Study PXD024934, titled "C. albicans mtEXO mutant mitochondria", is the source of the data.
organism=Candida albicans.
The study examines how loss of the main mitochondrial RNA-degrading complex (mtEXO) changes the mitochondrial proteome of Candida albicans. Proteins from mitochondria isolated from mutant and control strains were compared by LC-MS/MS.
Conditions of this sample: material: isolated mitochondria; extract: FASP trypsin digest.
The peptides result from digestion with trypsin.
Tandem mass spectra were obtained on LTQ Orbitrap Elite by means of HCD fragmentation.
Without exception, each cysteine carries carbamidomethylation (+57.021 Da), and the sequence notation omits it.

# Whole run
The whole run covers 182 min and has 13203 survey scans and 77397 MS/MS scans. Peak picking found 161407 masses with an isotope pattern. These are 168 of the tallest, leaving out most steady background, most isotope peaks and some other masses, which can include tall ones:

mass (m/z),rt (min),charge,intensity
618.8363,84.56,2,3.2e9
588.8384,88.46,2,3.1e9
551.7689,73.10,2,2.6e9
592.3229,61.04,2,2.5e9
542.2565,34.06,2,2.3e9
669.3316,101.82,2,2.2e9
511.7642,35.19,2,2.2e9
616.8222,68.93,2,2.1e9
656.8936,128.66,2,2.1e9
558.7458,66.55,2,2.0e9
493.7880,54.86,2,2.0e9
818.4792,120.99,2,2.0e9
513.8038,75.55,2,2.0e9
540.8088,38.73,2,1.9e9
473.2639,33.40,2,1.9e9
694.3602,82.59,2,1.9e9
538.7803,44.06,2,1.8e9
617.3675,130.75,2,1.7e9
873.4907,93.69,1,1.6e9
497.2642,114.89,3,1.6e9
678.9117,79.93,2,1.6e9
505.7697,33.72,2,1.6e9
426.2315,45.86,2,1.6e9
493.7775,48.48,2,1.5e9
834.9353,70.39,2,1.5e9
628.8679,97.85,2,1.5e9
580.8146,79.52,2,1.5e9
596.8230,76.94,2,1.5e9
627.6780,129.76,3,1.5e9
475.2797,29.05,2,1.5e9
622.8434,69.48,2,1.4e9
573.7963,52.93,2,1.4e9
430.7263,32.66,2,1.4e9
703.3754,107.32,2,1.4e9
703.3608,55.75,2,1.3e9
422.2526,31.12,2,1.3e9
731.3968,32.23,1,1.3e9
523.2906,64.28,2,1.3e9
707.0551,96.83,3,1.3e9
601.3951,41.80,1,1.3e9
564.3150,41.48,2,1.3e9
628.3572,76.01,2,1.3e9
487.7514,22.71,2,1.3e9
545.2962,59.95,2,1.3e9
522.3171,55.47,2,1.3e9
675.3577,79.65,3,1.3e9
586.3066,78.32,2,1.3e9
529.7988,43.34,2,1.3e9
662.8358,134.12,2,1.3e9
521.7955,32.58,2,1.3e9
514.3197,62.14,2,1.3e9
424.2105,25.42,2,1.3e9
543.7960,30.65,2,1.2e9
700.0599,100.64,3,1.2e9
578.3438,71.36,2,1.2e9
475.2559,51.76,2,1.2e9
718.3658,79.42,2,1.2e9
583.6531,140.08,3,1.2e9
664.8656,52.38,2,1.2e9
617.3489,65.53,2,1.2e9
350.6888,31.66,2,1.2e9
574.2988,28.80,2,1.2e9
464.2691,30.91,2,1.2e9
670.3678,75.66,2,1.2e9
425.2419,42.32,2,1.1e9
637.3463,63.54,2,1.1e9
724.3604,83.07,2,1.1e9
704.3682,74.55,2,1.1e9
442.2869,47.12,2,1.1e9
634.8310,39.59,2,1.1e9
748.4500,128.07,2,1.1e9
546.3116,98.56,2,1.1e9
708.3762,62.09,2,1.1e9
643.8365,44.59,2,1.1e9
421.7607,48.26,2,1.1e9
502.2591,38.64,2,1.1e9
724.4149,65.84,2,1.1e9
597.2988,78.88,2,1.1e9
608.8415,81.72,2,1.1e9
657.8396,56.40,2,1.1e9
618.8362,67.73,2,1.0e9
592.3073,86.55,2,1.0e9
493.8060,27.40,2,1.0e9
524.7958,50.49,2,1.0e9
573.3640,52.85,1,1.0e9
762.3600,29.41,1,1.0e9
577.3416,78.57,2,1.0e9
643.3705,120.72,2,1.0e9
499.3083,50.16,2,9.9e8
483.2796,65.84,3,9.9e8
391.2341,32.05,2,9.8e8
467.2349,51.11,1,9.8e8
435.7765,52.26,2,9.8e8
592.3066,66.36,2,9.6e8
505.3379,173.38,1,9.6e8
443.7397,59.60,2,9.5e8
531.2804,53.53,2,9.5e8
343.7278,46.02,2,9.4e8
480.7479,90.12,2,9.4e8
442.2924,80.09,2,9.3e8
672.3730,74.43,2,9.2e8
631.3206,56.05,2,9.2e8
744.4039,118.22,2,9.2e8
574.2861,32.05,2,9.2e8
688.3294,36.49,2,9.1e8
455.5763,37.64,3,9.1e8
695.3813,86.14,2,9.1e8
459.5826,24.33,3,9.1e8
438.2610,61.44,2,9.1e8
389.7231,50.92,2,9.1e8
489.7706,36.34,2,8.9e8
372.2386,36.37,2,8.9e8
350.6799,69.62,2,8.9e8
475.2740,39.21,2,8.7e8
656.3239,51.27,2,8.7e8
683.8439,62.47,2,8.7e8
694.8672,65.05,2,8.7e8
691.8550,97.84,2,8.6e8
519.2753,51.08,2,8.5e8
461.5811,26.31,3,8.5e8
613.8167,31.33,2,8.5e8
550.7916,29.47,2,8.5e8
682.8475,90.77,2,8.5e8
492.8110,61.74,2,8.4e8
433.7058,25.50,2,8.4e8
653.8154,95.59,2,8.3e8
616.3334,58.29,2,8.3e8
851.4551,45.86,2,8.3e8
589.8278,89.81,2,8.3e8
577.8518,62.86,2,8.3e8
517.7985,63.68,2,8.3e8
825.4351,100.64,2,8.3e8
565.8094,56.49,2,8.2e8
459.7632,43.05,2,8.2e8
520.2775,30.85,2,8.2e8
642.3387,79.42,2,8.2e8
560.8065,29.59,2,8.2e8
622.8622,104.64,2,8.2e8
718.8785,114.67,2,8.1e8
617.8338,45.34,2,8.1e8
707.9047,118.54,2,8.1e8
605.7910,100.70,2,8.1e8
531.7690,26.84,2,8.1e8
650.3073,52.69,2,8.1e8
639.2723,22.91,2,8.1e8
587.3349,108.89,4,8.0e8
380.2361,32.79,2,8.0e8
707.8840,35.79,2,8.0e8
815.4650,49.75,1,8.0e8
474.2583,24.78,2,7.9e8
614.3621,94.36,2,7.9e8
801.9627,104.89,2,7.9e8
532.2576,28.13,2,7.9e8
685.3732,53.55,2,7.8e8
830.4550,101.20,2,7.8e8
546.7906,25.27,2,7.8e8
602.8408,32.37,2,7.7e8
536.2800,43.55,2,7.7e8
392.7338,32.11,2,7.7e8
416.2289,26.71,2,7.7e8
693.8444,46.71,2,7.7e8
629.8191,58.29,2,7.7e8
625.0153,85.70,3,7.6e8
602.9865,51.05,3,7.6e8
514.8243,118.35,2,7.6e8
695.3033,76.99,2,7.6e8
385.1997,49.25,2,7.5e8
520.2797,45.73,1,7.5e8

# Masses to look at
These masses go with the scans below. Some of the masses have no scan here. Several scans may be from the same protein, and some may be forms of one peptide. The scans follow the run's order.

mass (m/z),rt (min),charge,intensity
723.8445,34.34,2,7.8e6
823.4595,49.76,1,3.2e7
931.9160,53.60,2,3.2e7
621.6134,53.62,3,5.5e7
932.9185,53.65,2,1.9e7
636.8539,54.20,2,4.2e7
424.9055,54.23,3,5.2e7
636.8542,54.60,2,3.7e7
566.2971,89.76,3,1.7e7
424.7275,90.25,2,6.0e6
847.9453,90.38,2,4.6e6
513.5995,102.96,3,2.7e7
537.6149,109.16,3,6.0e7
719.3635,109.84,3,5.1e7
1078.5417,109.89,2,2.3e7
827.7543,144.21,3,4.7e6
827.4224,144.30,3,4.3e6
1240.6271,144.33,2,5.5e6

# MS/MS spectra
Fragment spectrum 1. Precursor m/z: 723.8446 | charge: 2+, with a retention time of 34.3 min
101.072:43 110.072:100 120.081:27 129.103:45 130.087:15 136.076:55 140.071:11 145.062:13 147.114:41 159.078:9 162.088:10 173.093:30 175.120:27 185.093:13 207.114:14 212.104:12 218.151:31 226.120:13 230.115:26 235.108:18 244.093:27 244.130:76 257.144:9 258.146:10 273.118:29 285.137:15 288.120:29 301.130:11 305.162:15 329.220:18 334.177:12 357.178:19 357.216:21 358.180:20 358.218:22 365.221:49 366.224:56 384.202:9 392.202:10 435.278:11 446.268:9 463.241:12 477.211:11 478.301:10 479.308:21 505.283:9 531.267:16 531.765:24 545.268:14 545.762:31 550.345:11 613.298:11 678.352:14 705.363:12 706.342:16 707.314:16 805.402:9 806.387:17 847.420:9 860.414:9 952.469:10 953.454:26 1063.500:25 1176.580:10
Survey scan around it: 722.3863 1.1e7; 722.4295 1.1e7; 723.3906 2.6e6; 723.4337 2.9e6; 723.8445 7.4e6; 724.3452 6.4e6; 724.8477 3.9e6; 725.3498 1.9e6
Likeliest peptide: QTTQQHVFHYAS (confidence 0.35)
Protein: Mitochondrial 37S ribosomal protein RSM26 (CAALFM_C504530WA, Q5AK82), if the peptide is right
Marked peaks:
101.072 43 a1
110.072 100 immonium H
120.081 27 immonium F
129.103 45 none
130.087 15 none
136.076 55 immonium Y
140.071 11 none
145.062 13 none
147.114 41 none
159.078 9 y2-H2O
162.088 10 none
173.093 30 none
175.120 27 none
185.093 13 none
207.114 14 none
212.104 12 b2-H2O
218.151 31 none
226.120 13 none
230.115 26 b2
235.108 18 none
244.093 27 none
244.130 76 none
257.144 9 none
258.146 10 none
273.118 29 none
285.137 15 none
288.120 29 none
301.130 11 none
305.162 15 none
329.220 18 none
334.177 12 none
357.178 19 none
357.216 21 none
358.180 20 none
358.218 22 none
365.221 49 none
366.224 56 none
384.202 9 int HVF
392.202 10 none
435.278 11 none
446.268 9 none
463.241 12 none
477.211 11 y4
478.301 10 none
479.308 21 none
505.283 9 none
531.267 16 none
531.765 24 none
545.268 14 b9-H2O++
545.762 31 b9-NH3++
550.345 11 none
613.298 11 none
678.352 14 none
705.363 12 none
706.342 16 none
707.314 16 b6-NH3
805.402 9 b7-H2O
806.387 17 b7-NH3
847.420 9 none
860.414 9 y7
952.469 10 b8-H2O
953.454 26 b8-NH3
1063.500 25 none
1176.580 10 none

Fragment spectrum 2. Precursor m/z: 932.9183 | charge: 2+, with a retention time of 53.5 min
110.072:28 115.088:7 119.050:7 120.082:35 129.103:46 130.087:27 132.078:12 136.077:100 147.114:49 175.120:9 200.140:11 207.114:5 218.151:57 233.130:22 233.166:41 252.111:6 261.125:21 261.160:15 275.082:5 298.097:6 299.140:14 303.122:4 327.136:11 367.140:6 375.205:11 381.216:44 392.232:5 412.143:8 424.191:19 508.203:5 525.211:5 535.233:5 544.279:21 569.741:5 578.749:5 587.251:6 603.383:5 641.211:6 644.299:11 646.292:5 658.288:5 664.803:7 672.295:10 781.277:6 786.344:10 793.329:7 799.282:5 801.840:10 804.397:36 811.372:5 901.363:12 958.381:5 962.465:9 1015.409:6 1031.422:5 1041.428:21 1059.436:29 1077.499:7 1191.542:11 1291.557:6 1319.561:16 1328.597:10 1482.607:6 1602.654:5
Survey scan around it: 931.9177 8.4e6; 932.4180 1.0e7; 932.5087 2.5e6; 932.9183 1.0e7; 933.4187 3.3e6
Likeliest peptide: FINCHNDGTPYYYAK as its M+2 isotope (confidence 0.99)
Protein: Mitochondrial 37S ribosomal protein RSM26 (CAALFM_C504530WA, Q5AK82)
Marked peaks:
110.072 28 immonium H
115.088 7 none
119.050 7 none
120.082 35 immonium F
129.103 46 y1-H2O
130.087 27 y1-NH3
132.078 12 none
136.077 100 immonium Y
147.114 49 y1
175.120 9 none
200.140 11 y2-H2O
207.114 5 none
218.151 57 y2
233.130 22 int PY-CO
233.166 41 a2
252.111 6 int HN
261.125 21 int PY
261.160 15 b2
275.082 5 int NC
298.097 6 int CH
299.140 14 int YY-CO
303.122 4 none
327.136 11 int YY
367.140 6 int HND
375.205 11 b3
381.216 44 y3
392.232 5 none
412.143 8 int NCH
424.191 19 int PYY
508.203 5 none
525.211 5 none
535.233 5 b4
544.279 21 y4
569.741 5 b10-H2O++
578.749 5 b10++
587.251 6 int PYYY
603.383 5 none
641.211 6 none
644.299 11 a5
646.292 5 none
658.288 5 int PYYYA
664.803 7 y11++
672.295 10 b5
781.277 6 none
786.344 10 b6
793.329 7 y13-NH3++
799.282 5 none
801.840 10 y13++
804.397 36 y6
811.372 5 none
901.363 12 b7
958.381 5 b8
962.465 9 y8
1015.409 6 none
1031.422 5 none
1041.428 21 b9-H2O
1059.436 29 b9
1077.499 7 y9
1191.542 11 y10
1291.557 6 a11
1319.561 16 b11
1328.597 10 y11
1482.607 6 b12
1602.654 5 none

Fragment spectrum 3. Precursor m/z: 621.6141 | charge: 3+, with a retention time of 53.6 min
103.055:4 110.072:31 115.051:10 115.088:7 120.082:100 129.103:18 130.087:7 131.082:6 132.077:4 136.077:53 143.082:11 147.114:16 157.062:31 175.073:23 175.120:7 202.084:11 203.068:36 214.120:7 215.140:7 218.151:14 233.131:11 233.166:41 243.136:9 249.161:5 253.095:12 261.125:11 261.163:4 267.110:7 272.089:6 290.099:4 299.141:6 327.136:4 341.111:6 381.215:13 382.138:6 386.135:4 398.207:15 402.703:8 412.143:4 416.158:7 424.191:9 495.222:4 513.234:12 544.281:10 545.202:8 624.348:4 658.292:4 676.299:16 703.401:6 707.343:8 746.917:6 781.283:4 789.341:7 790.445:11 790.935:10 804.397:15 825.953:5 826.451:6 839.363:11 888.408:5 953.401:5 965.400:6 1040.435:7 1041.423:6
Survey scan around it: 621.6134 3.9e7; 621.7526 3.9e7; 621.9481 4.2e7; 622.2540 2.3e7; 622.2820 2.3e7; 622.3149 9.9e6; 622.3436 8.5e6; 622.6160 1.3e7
Likeliest peptide: FINCHNDGTPYYYAK (confidence 0.99)
Protein: Mitochondrial 37S ribosomal protein RSM26 (CAALFM_C504530WA, Q5AK82)
Marked peaks:
103.055 4 none
110.072 31 immonium H
115.051 10 none
115.088 7 none
120.082 100 immonium F
129.103 18 y1-H2O
130.087 7 y1-NH3
131.082 6 none
132.077 4 none
136.077 53 immonium Y
143.082 11 none
147.114 16 y1
157.062 31 none
175.073 23 none
175.120 7 none
202.084 11 none
203.068 36 none
214.120 7 none
215.140 7 none
218.151 14 y2
233.131 11 int PY-CO
233.166 41 a2
243.136 9 none
249.161 5 none
253.095 12 none
261.125 11 int PY
261.163 4 b2
267.110 7 none
272.089 6 none
290.099 4 none
299.141 6 int YY-CO
327.136 4 int YY
341.111 6 none
381.215 13 y3
382.138 6 none
386.135 4 none
398.207 15 none
402.703 8 y6++
412.143 4 int NCH
416.158 7 none
424.191 9 int PYY
495.222 4 none
513.234 12 none
544.281 10 y4
545.202 8 none
624.348 4 none
658.292 4 int PYYYA
676.299 16 none
703.401 6 none
707.343 8 y5
746.917 6 none
781.283 4 none
789.341 7 none
790.445 11 none
790.935 10 none
804.397 15 y6
825.953 5 none
826.451 6 none
839.363 11 none
888.408 5 none
953.401 5 none
965.400 6 none
1040.435 7 none
1041.423 6 b9-H2O
Another precursor seems to contribute: SDSNYYDHEI (2+, m/z 621.75): 203.07 b2 | 290.10 b3 | 398.21 y3 | 513.23 y4 | 676.30 y5 | 839.36 y6 | 953.40 y7 | 1040.44 y8

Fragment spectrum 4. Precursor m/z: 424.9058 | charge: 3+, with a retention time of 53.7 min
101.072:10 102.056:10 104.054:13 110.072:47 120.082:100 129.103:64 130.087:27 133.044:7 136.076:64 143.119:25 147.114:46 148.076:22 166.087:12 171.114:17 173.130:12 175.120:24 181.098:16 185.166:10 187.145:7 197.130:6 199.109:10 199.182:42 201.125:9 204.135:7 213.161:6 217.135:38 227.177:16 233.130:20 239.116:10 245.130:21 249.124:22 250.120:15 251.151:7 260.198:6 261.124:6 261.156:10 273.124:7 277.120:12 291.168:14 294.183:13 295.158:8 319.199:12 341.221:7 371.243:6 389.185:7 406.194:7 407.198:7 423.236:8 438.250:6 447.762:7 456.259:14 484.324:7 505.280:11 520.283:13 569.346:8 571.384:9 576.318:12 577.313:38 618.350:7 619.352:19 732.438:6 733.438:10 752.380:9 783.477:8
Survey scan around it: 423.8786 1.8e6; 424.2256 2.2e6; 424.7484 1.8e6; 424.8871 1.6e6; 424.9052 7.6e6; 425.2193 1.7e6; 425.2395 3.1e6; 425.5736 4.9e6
Likeliest peptide: TPYQTLLHTAK (confidence 0.99)
Protein: Mitochondrial 37S ribosomal protein RSM26 (CAALFM_C504530WA, Q5AK82)
Marked peaks:
101.072 10 immonium Q
102.056 10 none
104.054 13 none
110.072 47 immonium H
120.082 100 none
129.103 64 y1-H2O
130.087 27 y1-NH3
133.044 7 none
136.076 64 immonium Y
143.119 25 none
147.114 46 y1
148.076 22 none
166.087 12 none
171.114 17 a2
173.130 12 none
175.120 24 none
181.098 16 b2-H2O
185.166 10 none
187.145 7 none
197.130 6 none
199.109 10 b2
199.182 42 none
201.125 9 y2-NH3
204.135 7 none
213.161 6 none
217.135 38 none
227.177 16 none
233.130 20 none
239.116 10 none
245.130 21 none
249.124 22 none
250.120 15 none
251.151 7 none
260.198 6 none
261.124 6 none
261.156 10 none
273.124 7 none
277.120 12 none
291.168 14 none
294.183 13 none
295.158 8 none
319.199 12 y3
341.221 7 none
371.243 6 none
389.185 7 int PYQ
406.194 7 none
407.198 7 none
423.236 8 int LHTA
438.250 6 y4-H2O
447.762 7 y8-NH3++
456.259 14 y4
484.324 7 none
505.280 11 none
520.283 13 none
569.346 8 y5
571.384 9 none
576.318 12 none
577.313 38 none
618.350 7 none
619.352 19 none
732.438 6 none
733.438 10 none
752.380 9 none
783.477 8 y7

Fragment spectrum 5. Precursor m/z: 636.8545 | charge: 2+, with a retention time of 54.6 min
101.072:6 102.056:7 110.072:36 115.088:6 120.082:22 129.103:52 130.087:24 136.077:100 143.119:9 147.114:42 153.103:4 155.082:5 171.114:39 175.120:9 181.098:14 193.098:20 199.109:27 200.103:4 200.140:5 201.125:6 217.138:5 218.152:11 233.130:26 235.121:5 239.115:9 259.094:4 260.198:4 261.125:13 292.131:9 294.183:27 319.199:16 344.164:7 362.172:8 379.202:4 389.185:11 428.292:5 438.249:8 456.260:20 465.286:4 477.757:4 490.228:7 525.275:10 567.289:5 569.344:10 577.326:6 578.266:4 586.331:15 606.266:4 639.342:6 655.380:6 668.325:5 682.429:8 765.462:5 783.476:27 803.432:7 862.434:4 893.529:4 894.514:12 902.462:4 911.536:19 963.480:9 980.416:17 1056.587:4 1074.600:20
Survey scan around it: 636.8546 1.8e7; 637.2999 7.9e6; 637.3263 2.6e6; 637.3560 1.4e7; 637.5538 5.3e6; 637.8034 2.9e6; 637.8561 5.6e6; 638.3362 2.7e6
Same neutral mass as scan 4, at another charge. Shared peaks include that scan's b2, y1, y3, y4, y5 and y7.
Likeliest peptide: TPYQTLLHTAK (confidence 0.99)
Protein: Mitochondrial 37S ribosomal protein RSM26 (CAALFM_C504530WA, Q5AK82)
Marked peaks:
101.072 6 immonium Q
102.056 7 none
110.072 36 immonium H
115.088 6 none
120.082 22 none
129.103 52 y1-H2O
130.087 24 y1-NH3
136.077 100 immonium Y
143.119 9 none
147.114 42 y1
153.103 4 none
155.082 5 none
171.114 39 a2
175.120 9 none
181.098 14 b2-H2O
193.098 20 none
199.109 27 b2
200.103 4 none
200.140 5 y2-H2O
201.125 6 y2-NH3
217.138 5 none
218.152 11 y2
233.130 26 int PY-CO
235.121 5 none
239.115 9 int HT
259.094 4 none
260.198 4 none
261.125 13 int PY
292.131 9 int YQ
294.183 27 none
319.199 16 y3
344.164 7 b3-H2O
362.172 8 b3
379.202 4 none
389.185 11 int PYQ
428.292 5 none
438.249 8 y4-H2O
456.260 20 y4
465.286 4 int TLLH
477.757 4 b8++
490.228 7 b4
525.275 10 none
567.289 5 none
569.344 10 y5
577.326 6 y10-H2O++
578.266 4 none
586.331 15 y10++
606.266 4 none
639.342 6 none
655.380 6 none
668.325 5 none
682.429 8 y6
765.462 5 y7-H2O
783.476 27 y7
803.432 7 none
862.434 4 none
893.529 4 y8-H2O
894.514 12 y8-NH3
902.462 4 none
911.536 19 y8
963.480 9 none
980.416 17 none
1056.587 4 y9-H2O
1074.600 20 y9

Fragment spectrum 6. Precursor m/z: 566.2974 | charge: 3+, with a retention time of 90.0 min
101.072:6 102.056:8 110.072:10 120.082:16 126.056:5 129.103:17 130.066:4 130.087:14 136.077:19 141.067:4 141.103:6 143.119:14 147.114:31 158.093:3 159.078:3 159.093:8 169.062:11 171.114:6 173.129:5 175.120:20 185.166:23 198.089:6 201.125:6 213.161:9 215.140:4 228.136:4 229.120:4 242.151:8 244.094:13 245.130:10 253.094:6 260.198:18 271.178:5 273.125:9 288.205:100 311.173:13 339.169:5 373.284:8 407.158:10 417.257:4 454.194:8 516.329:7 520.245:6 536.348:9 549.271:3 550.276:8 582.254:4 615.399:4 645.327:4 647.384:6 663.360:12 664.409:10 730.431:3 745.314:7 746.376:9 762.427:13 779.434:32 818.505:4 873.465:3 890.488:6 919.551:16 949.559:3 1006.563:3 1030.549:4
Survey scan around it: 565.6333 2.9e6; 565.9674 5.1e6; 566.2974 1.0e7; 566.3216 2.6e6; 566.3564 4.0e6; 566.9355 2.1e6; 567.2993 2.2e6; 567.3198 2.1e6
Likeliest peptide: LWDHINWDVVNKR as its M+2 isotope (confidence 0.60) or LWDHIN(+0.98)WDVVNKR as its M+1 isotope (confidence 0.15)
The 1 Da shift has two readings: isotope or deamidation.
Protein: Mitochondrial 37S ribosomal protein RSM26 (CAALFM_C504530WA, Q5AK82), if the peptide is right
Marked peaks (first sequence):
101.072 6 none
102.056 8 none
110.072 10 immonium H
120.082 16 none
126.056 5 none
129.103 17 none
130.066 4 none
130.087 14 none
136.077 19 none
141.067 4 none
141.103 6 none
143.119 14 none
147.114 31 none
158.093 3 y1-NH3
159.078 3 none
159.093 8 immonium W
169.062 11 none
171.114 6 none
173.129 5 none
175.120 20 y1
185.166 23 none
198.089 6 none
201.125 6 none
213.161 9 none
215.140 4 none
228.136 4 none
229.120 4 none
242.151 8 none
244.094 13 none
245.130 10 none
253.094 6 none
260.198 18 none
271.178 5 none
273.125 9 none
288.205 100 none
311.173 13 none
339.169 5 none
373.284 8 none
407.158 10 none
417.257 4 y3
454.194 8 none
516.329 7 y4
520.245 6 none
536.348 9 none
549.271 3 none
550.276 8 none
582.254 4 none
615.399 4 y5
645.327 4 none
647.384 6 none
663.360 12 none
664.409 10 none
730.431 3 y6
745.314 7 none
746.376 9 none
762.427 13 none
779.434 32 none
818.505 4 none
873.465 3 none
890.488 6 none
919.551 16 none
949.559 3 none
1006.563 3 none
1030.549 4 y8

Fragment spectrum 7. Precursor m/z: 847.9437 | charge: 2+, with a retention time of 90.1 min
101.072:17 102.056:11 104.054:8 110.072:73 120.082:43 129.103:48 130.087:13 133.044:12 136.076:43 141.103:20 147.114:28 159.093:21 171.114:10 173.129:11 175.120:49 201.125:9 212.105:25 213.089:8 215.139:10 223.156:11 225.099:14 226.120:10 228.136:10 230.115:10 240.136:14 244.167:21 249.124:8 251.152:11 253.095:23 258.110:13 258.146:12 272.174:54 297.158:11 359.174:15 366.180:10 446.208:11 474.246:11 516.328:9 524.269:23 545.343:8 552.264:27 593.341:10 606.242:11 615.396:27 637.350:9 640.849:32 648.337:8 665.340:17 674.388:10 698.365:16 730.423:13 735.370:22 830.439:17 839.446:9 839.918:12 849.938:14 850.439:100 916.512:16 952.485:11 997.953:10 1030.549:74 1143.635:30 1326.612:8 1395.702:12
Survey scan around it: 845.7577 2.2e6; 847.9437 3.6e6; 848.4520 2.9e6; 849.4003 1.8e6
Likeliest peptide: LWDHINWDVVNKR (confidence 0.99)
Protein: Mitochondrial 37S ribosomal protein RSM26 (CAALFM_C504530WA, Q5AK82)
Marked peaks:
101.072 17 none
102.056 11 none
104.054 8 none
110.072 73 immonium H
120.082 43 none
129.103 48 none
130.087 13 none
133.044 12 none
136.076 43 none
141.103 20 none
147.114 28 none
159.093 21 immonium W
171.114 10 none
173.129 11 none
175.120 49 y1
201.125 9 none
212.105 25 none
213.089 8 none
215.139 10 none
223.156 11 none
225.099 14 none
226.120 10 none
228.136 10 none
230.115 10 none
240.136 14 none
244.167 21 none
249.124 8 none
251.152 11 none
253.095 23 none
258.110 13 none
258.146 12 none
272.174 54 a2
297.158 11 none
359.174 15 none
366.180 10 int DHI
446.208 11 none
474.246 11 none
516.328 9 y4
524.269 23 none
545.343 8 none
552.264 27 b4
593.341 10 none
606.242 11 none
615.396 27 y5
637.350 9 a5
640.849 32 y10++
648.337 8 none
665.340 17 b5
674.388 10 none
698.365 16 y11++
730.423 13 y6
735.370 22 none
830.439 17 none
839.446 9 none
839.918 12 none
849.938 14 none
850.439 100 none
916.512 16 y7
952.485 11 none
997.953 10 none
1030.549 74 y8
1143.635 30 y9
1326.612 8 none
1395.702 12 y11

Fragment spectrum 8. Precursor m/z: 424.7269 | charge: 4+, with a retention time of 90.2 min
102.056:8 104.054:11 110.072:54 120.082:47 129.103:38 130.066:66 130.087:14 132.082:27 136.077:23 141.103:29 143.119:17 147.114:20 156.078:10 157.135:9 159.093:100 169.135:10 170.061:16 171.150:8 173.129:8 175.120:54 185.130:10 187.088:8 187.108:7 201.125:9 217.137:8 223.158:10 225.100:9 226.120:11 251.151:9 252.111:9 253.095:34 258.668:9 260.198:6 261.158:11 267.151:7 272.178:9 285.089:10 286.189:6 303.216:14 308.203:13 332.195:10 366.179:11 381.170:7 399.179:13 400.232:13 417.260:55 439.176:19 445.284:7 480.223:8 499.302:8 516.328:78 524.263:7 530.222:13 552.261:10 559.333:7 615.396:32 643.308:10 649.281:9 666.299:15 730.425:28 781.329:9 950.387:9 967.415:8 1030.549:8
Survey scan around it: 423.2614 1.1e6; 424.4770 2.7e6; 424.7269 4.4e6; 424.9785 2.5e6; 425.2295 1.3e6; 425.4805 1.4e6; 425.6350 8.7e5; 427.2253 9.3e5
Likeliest peptide: LWDHINWDVVNKR as its M+1 isotope (confidence 0.99)
Protein: Mitochondrial 37S ribosomal protein RSM26 (CAALFM_C504530WA, Q5AK82)
Marked peaks:
102.056 8 none
104.054 11 none
110.072 54 immonium H
120.082 47 none
129.103 38 none
130.066 66 none
130.087 14 none
132.082 27 none
136.077 23 none
141.103 29 none
143.119 17 none
147.114 20 none
156.078 10 none
157.135 9 none
159.093 100 immonium W
169.135 10 none
170.061 16 none
171.150 8 none
173.129 8 none
175.120 54 y1
185.130 10 none
187.088 8 none
187.108 7 none
201.125 9 none
217.137 8 none
223.158 10 int HI-CO
225.100 9 int DH-CO
226.120 11 none
251.151 9 int HI
252.111 9 none
253.095 34 int DH
258.668 9 y4++
260.198 6 none
261.158 11 none
267.151 7 none
272.178 9 a2
285.089 10 none
286.189 6 y2-NH3
303.216 14 y2
308.203 13 y5++
332.195 10 none
366.179 11 int DHI
381.170 7 none
399.179 13 none
400.232 13 y3-NH3
417.260 55 y3
439.176 19 int WDH
445.284 7 none
480.223 8 int DHIN
499.302 8 y4-NH3
516.328 78 y4
524.263 7 a4
530.222 13 none
552.261 10 b4
559.333 7 none
615.396 32 y5
643.308 10 none
649.281 9 none
666.299 15 none
730.425 28 y6
781.329 9 none
950.387 9 none
967.415 8 none
1030.549 8 y8

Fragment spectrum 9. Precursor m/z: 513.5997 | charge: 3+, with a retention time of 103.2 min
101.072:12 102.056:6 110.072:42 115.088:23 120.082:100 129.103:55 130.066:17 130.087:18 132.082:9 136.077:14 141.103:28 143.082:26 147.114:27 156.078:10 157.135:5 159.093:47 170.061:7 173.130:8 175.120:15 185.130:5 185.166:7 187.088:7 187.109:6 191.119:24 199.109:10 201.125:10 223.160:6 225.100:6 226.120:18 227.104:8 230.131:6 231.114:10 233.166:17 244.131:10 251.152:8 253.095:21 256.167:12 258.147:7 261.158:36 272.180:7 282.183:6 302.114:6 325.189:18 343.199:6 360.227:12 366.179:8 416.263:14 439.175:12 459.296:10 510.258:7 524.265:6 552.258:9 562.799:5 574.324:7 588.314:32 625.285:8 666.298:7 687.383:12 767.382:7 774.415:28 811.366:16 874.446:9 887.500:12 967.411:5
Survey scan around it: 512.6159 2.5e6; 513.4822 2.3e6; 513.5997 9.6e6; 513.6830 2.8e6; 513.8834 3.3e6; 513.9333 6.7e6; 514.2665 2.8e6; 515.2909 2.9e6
Against scan 7, the neutral mass is about 156.10 Da lighter. Shared peaks include that scan's b4. Moved by the same mass, divided by the ion's charge: scan 7's y4 to 360.23 (y3 here), y5 to 459.30 (y4 here), y6 to 574.32 (y5 here), y8 to 874.45 (y7 here), y10++ to 562.80 (y9++ here).
Likeliest peptide: LWDHINWDVVNK (confidence 0.98)
Protein: Mitochondrial 37S ribosomal protein RSM26 (CAALFM_C504530WA, Q5AK82)
Marked peaks:
101.072 12 none
102.056 6 none
110.072 42 immonium H
115.088 23 none
120.082 100 none
129.103 55 y1-H2O
130.066 17 none
130.087 18 y1-NH3
132.082 9 none
136.077 14 none
141.103 28 none
143.082 26 none
147.114 27 y1
156.078 10 none
157.135 5 none
159.093 47 immonium W
170.061 7 none
173.130 8 none
175.120 15 none
185.130 5 none
185.166 7 none
187.088 7 none
187.109 6 none
191.119 24 none
199.109 10 none
201.125 10 none
223.160 6 none
225.100 6 none
226.120 18 none
227.104 8 none
230.131 6 none
231.114 10 none
233.166 17 none
244.131 10 y2-NH3
251.152 8 none
253.095 21 none
256.167 12 none
258.147 7 none
261.158 36 y2
272.180 7 a2
282.183 6 none
302.114 6 none
325.189 18 none
343.199 6 y3-NH3
360.227 12 y3
366.179 8 int DHI
416.263 14 none
439.175 12 int WDH
459.296 10 y4
510.258 7 none
524.265 6 a4
552.258 9 b4
562.799 5 y9++
574.324 7 y5
588.314 32 none
625.285 8 none
666.298 7 none
687.383 12 none
767.382 7 none
774.415 28 none
811.366 16 none
874.446 9 y7
887.500 12 none
967.411 5 none

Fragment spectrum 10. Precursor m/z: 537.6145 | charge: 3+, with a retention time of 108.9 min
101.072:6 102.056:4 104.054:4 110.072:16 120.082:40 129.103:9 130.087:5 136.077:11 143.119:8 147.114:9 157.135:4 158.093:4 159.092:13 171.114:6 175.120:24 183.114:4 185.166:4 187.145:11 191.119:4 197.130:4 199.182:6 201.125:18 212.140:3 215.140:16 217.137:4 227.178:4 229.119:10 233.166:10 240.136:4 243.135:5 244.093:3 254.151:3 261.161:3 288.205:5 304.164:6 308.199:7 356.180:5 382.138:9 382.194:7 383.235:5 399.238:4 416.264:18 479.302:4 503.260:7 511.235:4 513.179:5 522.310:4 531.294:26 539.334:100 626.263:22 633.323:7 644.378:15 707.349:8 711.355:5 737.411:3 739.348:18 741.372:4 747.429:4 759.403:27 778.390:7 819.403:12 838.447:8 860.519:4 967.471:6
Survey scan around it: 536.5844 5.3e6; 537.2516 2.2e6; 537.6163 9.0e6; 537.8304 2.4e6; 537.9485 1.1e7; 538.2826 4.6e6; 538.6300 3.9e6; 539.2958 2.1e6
Likeliest peptide: LMHEDILDLDQLR (confidence 0.99)
Protein: Mitochondrial 37S ribosomal protein RSM26 (CAALFM_C504530WA, Q5AK82)
Marked peaks:
101.072 6 immonium Q
102.056 4 immonium E
104.054 4 immonium M
110.072 16 immonium H
120.082 40 none
129.103 9 none
130.087 5 none
136.077 11 none
143.119 8 none
147.114 9 none
157.135 4 none
158.093 4 y1-NH3
159.092 13 none
171.114 6 none
175.120 24 y1
183.114 4 none
185.166 4 none
187.145 11 none
191.119 4 none
197.130 4 none
199.182 6 none
201.125 18 none
212.140 3 none
215.140 16 none
217.137 4 a2
227.178 4 none
229.119 10 none
233.166 10 none
240.136 4 none
243.135 5 none
244.093 3 none
254.151 3 none
261.161 3 none
288.205 5 y2
304.164 6 none
308.199 7 none
356.180 5 none
382.138 9 int HED
382.194 7 b3
383.235 5 none
399.238 4 y3-NH3
416.264 18 y3
479.302 4 none
503.260 7 none
511.235 4 b4
513.179 5 int MHED
522.310 4 none
531.294 26 y4
539.334 100 none
626.263 22 b5
633.323 7 none
644.378 15 y5
707.349 8 none
711.355 5 a6
737.411 3 none
739.348 18 b6
741.372 4 none
747.429 4 none
759.403 27 y6
778.390 7 none
819.403 12 none
838.447 8 none
860.519 4 none
967.471 6 b8

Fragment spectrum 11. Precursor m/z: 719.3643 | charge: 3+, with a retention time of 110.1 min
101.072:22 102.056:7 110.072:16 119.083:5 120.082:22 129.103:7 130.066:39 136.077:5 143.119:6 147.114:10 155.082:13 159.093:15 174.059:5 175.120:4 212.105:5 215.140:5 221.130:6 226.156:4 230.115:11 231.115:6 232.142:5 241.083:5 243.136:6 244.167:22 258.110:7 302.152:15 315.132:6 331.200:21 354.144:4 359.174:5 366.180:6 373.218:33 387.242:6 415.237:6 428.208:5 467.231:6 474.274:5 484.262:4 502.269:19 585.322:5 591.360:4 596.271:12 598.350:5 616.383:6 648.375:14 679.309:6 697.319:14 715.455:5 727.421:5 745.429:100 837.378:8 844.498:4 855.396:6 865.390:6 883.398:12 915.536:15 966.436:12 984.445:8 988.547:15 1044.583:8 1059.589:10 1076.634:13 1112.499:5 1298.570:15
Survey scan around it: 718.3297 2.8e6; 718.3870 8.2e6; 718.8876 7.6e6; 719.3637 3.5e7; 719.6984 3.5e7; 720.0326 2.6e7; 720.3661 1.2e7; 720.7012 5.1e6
Likeliest peptide: LESHETWTQEGIPGFLSPK (confidence 0.99)
Protein: Mitochondrial 37S ribosomal protein RSM26 (CAALFM_C504530WA, Q5AK82)
Marked peaks:
101.072 22 immonium Q
102.056 7 immonium E
110.072 16 immonium H
119.083 5 none
120.082 22 immonium F
129.103 7 y1-H2O
130.066 39 none
136.077 5 none
143.119 6 none
147.114 10 y1
155.082 13 int PG
159.093 15 immonium W
174.059 5 none
175.120 4 none
212.105 5 int TQ-H2O
215.140 5 a2
221.130 6 none
226.156 4 y2-H2O
230.115 11 int TQ
231.115 6 none
232.142 5 none
241.083 5 none
243.136 6 b2
244.167 22 y2
258.110 7 int QE
302.152 15 int PGF
315.132 6 int QEG
331.200 21 y3
354.144 4 int ESH
359.174 5 none
366.180 6 none
373.218 33 y7++
387.242 6 none
415.237 6 int IPGF
428.208 5 none
467.231 6 b4
474.274 5 none
484.262 4 none
502.269 19 int PGFLS
585.322 5 none
591.360 4 y5
596.271 12 b5
598.350 5 none
616.383 6 none
648.375 14 y6
679.309 6 b6-H2O
697.319 14 b6
715.455 5 none
727.421 5 y7-H2O
745.429 100 y7
837.378 8 none
844.498 4 none
855.396 6 none
865.390 6 b7-H2O
883.398 12 b7
915.536 15 y9
966.436 12 b8-H2O
984.445 8 b8
988.547 15 none
1044.583 8 y10
1059.589 10 none
1076.634 13 none
1112.499 5 b9
1298.570 15 b11

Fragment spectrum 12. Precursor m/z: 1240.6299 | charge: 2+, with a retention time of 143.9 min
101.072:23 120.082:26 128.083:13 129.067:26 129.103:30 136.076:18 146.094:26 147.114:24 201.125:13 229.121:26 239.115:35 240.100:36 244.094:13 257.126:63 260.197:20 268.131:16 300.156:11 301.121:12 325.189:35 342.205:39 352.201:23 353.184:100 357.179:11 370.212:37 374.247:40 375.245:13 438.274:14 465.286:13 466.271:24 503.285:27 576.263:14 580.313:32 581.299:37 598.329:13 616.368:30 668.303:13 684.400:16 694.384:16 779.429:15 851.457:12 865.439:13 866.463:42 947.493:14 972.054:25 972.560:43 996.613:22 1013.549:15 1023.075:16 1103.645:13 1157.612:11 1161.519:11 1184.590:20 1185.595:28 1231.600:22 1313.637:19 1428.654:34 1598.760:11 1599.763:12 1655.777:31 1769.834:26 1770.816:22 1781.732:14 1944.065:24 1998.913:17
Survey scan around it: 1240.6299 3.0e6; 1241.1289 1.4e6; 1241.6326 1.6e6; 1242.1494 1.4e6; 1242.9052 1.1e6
Likeliest peptide: QQLLDLNGGIDEGNFSYLENLK (confidence 0.99)
Protein: Mitochondrial 37S ribosomal protein RSM26 (CAALFM_C504530WA, Q5AK82)
Marked peaks:
101.072 23 a1
120.082 26 immonium F
128.083 13 none
129.067 26 none
129.103 30 y1-H2O
136.076 18 immonium Y
146.094 26 none
147.114 24 y1
201.125 13 int LD-CO
229.121 26 int LD
239.115 35 b2-H2O
240.100 36 b2-NH3
244.094 13 int EN
257.126 63 b2
260.197 20 y2
268.131 16 none
300.156 11 none
301.121 12 none
325.189 35 none
342.205 39 int LLD
352.201 23 b3-H2O
353.184 100 b3-NH3
357.179 11 int LEN
370.212 37 b3
374.247 40 y3
375.245 13 none
438.274 14 none
465.286 13 b4-H2O
466.271 24 b4-NH3
503.285 27 y4
576.263 14 none
580.313 32 b5-H2O
581.299 37 b5-NH3
598.329 13 b5
616.368 30 y5
668.303 13 none
684.400 16 none
694.384 16 b6-NH3
779.429 15 y6
851.457 12 none
865.439 13 b8-NH3
866.463 42 y7
947.493 14 none
972.054 25 none
972.560 43 none
996.613 22 none
1013.549 15 y8
1023.075 16 none
1103.645 13 none
1157.612 11 none
1161.519 11 none
1184.590 20 y10
1185.595 28 y10 isotope
1231.600 22 precursor-H2O++
1313.637 19 y11
1428.654 34 y12
1598.760 11 y14
1599.763 12 y14 isotope
1655.777 31 y15
1769.834 26 y16
1770.816 22 none
1781.732 14 none
1944.065 24 none
1998.913 17 none

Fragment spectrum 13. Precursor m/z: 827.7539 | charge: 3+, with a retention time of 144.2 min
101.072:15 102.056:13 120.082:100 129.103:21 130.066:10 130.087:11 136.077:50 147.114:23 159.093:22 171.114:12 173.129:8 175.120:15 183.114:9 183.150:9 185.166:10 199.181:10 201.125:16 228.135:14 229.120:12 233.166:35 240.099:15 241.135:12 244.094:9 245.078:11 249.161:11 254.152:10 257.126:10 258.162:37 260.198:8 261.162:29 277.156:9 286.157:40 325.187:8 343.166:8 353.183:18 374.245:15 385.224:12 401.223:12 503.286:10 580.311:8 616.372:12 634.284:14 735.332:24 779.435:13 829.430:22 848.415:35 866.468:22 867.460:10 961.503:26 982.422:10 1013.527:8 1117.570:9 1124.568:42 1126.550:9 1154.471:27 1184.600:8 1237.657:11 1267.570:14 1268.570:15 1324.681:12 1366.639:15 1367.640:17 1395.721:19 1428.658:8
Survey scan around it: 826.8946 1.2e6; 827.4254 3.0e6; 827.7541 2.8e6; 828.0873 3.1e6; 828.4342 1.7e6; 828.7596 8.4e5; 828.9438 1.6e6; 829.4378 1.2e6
Likeliest peptide: QQLLDLNGGIDEGNFSYLENLK as its M+1 isotope (confidence 0.90) or QQLLDLN(+0.98)GGIDEGNFSYLENLK (confidence 0.05)
The 1 Da shift has two readings: isotope or deamidation.
Protein: Mitochondrial 37S ribosomal protein RSM26 (CAALFM_C504530WA, Q5AK82)
Marked peaks (first sequence):
101.072 15 a1
102.056 13 immonium E
120.082 100 immonium F
129.103 21 y1-H2O
130.066 10 none
130.087 11 y1-NH3
136.077 50 immonium Y
147.114 23 y1
159.093 22 none
171.114 12 none
173.129 8 none
175.120 15 none
183.114 9 none
183.150 9 none
185.166 10 none
199.181 10 none
201.125 16 none
228.135 14 int GGI
229.120 12 none
233.166 35 none
240.099 15 b2-NH3
241.135 12 none
244.094 9 none
245.078 11 none
249.161 11 none
254.152 10 none
257.126 10 b2
258.162 37 none
260.198 8 y2
261.162 29 none
277.156 9 none
286.157 40 none
325.187 8 none
343.166 8 int DLN
353.183 18 b3-NH3
374.245 15 y3
385.224 12 none
401.223 12 none
503.286 10 y4
580.311 8 b5-H2O
616.372 12 y5
634.284 14 none
735.332 24 none
779.435 13 y6
829.430 22 none
848.415 35 none
866.468 22 y7
867.460 10 none
961.503 26 none
982.422 10 none
1013.527 8 y8
1117.570 9 none
1124.568 42 none
1126.550 9 none
1154.471 27 none
1184.600 8 y10
1237.657 11 none
1267.570 14 none
1268.570 15 none
1324.681 12 none
1366.639 15 none
1367.640 17 none
1395.721 19 none
1428.658 8 y12

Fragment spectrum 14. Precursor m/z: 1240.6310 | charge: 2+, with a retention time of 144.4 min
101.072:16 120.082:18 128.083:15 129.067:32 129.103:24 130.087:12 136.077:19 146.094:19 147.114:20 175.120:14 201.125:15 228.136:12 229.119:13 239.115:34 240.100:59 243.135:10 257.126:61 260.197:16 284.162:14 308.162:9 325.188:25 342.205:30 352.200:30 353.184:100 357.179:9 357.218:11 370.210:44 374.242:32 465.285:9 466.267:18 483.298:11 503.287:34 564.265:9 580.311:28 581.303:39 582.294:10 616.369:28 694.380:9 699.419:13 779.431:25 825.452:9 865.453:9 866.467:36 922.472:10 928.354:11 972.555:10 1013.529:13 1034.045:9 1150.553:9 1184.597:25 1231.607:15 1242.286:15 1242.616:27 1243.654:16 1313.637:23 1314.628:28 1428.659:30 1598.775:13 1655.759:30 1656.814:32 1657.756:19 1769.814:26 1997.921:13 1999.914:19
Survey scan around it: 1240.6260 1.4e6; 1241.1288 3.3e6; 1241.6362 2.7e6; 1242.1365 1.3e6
The same precursor as scan 12. Recurring here: scan 12's y6, y7, y8, y10, y11, y12, y14 and y16.
Likeliest peptide: QQLLDLNGGIDEGNFSYLENLK (confidence 0.99)
Protein: Mitochondrial 37S ribosomal protein RSM26 (CAALFM_C504530WA, Q5AK82)
Marked peaks:
101.072 16 a1
120.082 18 immonium F
128.083 15 none
129.067 32 none
129.103 24 y1-H2O
130.087 12 y1-NH3
136.077 19 immonium Y
146.094 19 none
147.114 20 y1
175.120 14 none
201.125 15 int LD-CO
228.136 12 int LN
229.119 13 int LD
239.115 34 b2-H2O
240.100 59 b2-NH3
243.135 10 int LE
257.126 61 b2
260.197 16 y2
284.162 14 none
308.162 9 none
325.188 25 none
342.205 30 int LLD
352.200 30 b3-H2O
353.184 100 b3-NH3
357.179 9 int LEN
357.218 11 y3-NH3
370.210 44 b3
374.242 32 y3
465.285 9 b4-H2O
466.267 18 b4-NH3
483.298 11 b4
503.287 34 y4
564.265 9 none
580.311 28 b5-H2O
581.303 39 b5-NH3
582.294 10 none
616.369 28 y5
694.380 9 b6-NH3
699.419 13 none
779.431 25 y6
825.452 9 b7
865.453 9 b8-NH3
866.467 36 y7
922.472 10 b9-NH3
928.354 11 none
972.555 10 none
1013.529 13 y8
1034.045 9 none
1150.553 9 none
1184.597 25 y10
1231.607 15 precursor-H2O++
1242.286 15 none
1242.616 27 none
1243.654 16 none
1313.637 23 y11
1314.628 28 none
1428.659 30 y12
1598.775 13 y14
1655.759 30 none
1656.814 32 none
1657.756 19 none
1769.814 26 y16
1997.921 13 y18
1999.914 19 none

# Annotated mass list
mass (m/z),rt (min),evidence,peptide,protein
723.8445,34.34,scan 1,QTTQQHVFHYAS (only a guess),"Mitochondrial 37S ribosomal protein RSM26 (Q5AK82), if the peptide is right"
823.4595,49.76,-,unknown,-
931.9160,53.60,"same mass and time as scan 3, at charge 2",FINCHNDGTPYYYAK,Mitochondrial 37S ribosomal protein RSM26 (Q5AK82)
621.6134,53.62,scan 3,FINCHNDGTPYYYAK,Mitochondrial 37S ribosomal protein RSM26 (Q5AK82)
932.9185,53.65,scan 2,FINCHNDGTPYYYAK as its M+2 isotope,Mitochondrial 37S ribosomal protein RSM26 (Q5AK82)
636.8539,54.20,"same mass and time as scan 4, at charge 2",TPYQTLLHTAK,Mitochondrial 37S ribosomal protein RSM26 (Q5AK82)
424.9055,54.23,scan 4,TPYQTLLHTAK,Mitochondrial 37S ribosomal protein RSM26 (Q5AK82)
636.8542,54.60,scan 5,TPYQTLLHTAK,Mitochondrial 37S ribosomal protein RSM26 (Q5AK82)
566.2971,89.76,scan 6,LWDHINWDVVNKR as its M+2 isotope (uncertain),"Mitochondrial 37S ribosomal protein RSM26 (Q5AK82), if the peptide is right"
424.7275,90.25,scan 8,LWDHINWDVVNKR as its M+1 isotope,Mitochondrial 37S ribosomal protein RSM26 (Q5AK82)
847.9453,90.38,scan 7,LWDHINWDVVNKR,Mitochondrial 37S ribosomal protein RSM26 (Q5AK82)
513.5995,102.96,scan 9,LWDHINWDVVNK,Mitochondrial 37S ribosomal protein RSM26 (Q5AK82)
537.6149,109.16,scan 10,LMHEDILDLDQLR,Mitochondrial 37S ribosomal protein RSM26 (Q5AK82)
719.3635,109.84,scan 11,LESHETWTQEGIPGFLSPK,Mitochondrial 37S ribosomal protein RSM26 (Q5AK82)
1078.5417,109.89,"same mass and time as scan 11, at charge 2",LESHETWTQEGIPGFLSPK,Mitochondrial 37S ribosomal protein RSM26 (Q5AK82)
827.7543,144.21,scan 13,QQLLDLNGGIDEGNFSYLENLK as its M+1 isotope,Mitochondrial 37S ribosomal protein RSM26 (Q5AK82)
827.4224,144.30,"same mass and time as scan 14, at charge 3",QQLLDLNGGIDEGNFSYLENLK,Mitochondrial 37S ribosomal protein RSM26 (Q5AK82)
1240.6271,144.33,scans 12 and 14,QQLLDLNGGIDEGNFSYLENLK,Mitochondrial 37S ribosomal protein RSM26 (Q5AK82)

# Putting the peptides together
- Scans 2, 3, 4, 5, 7, 8, 9, 10, 11, 12, 13 and 14: 7 peptides of Mitochondrial 37S ribosomal protein RSM26 (CAALFM_C504530WA, Q5AK82). These scans cover residues 29-47, 77-87, 130-142, 170-206 and 246-258 of its 262 residues. Scans 1 and 6 may belong here too.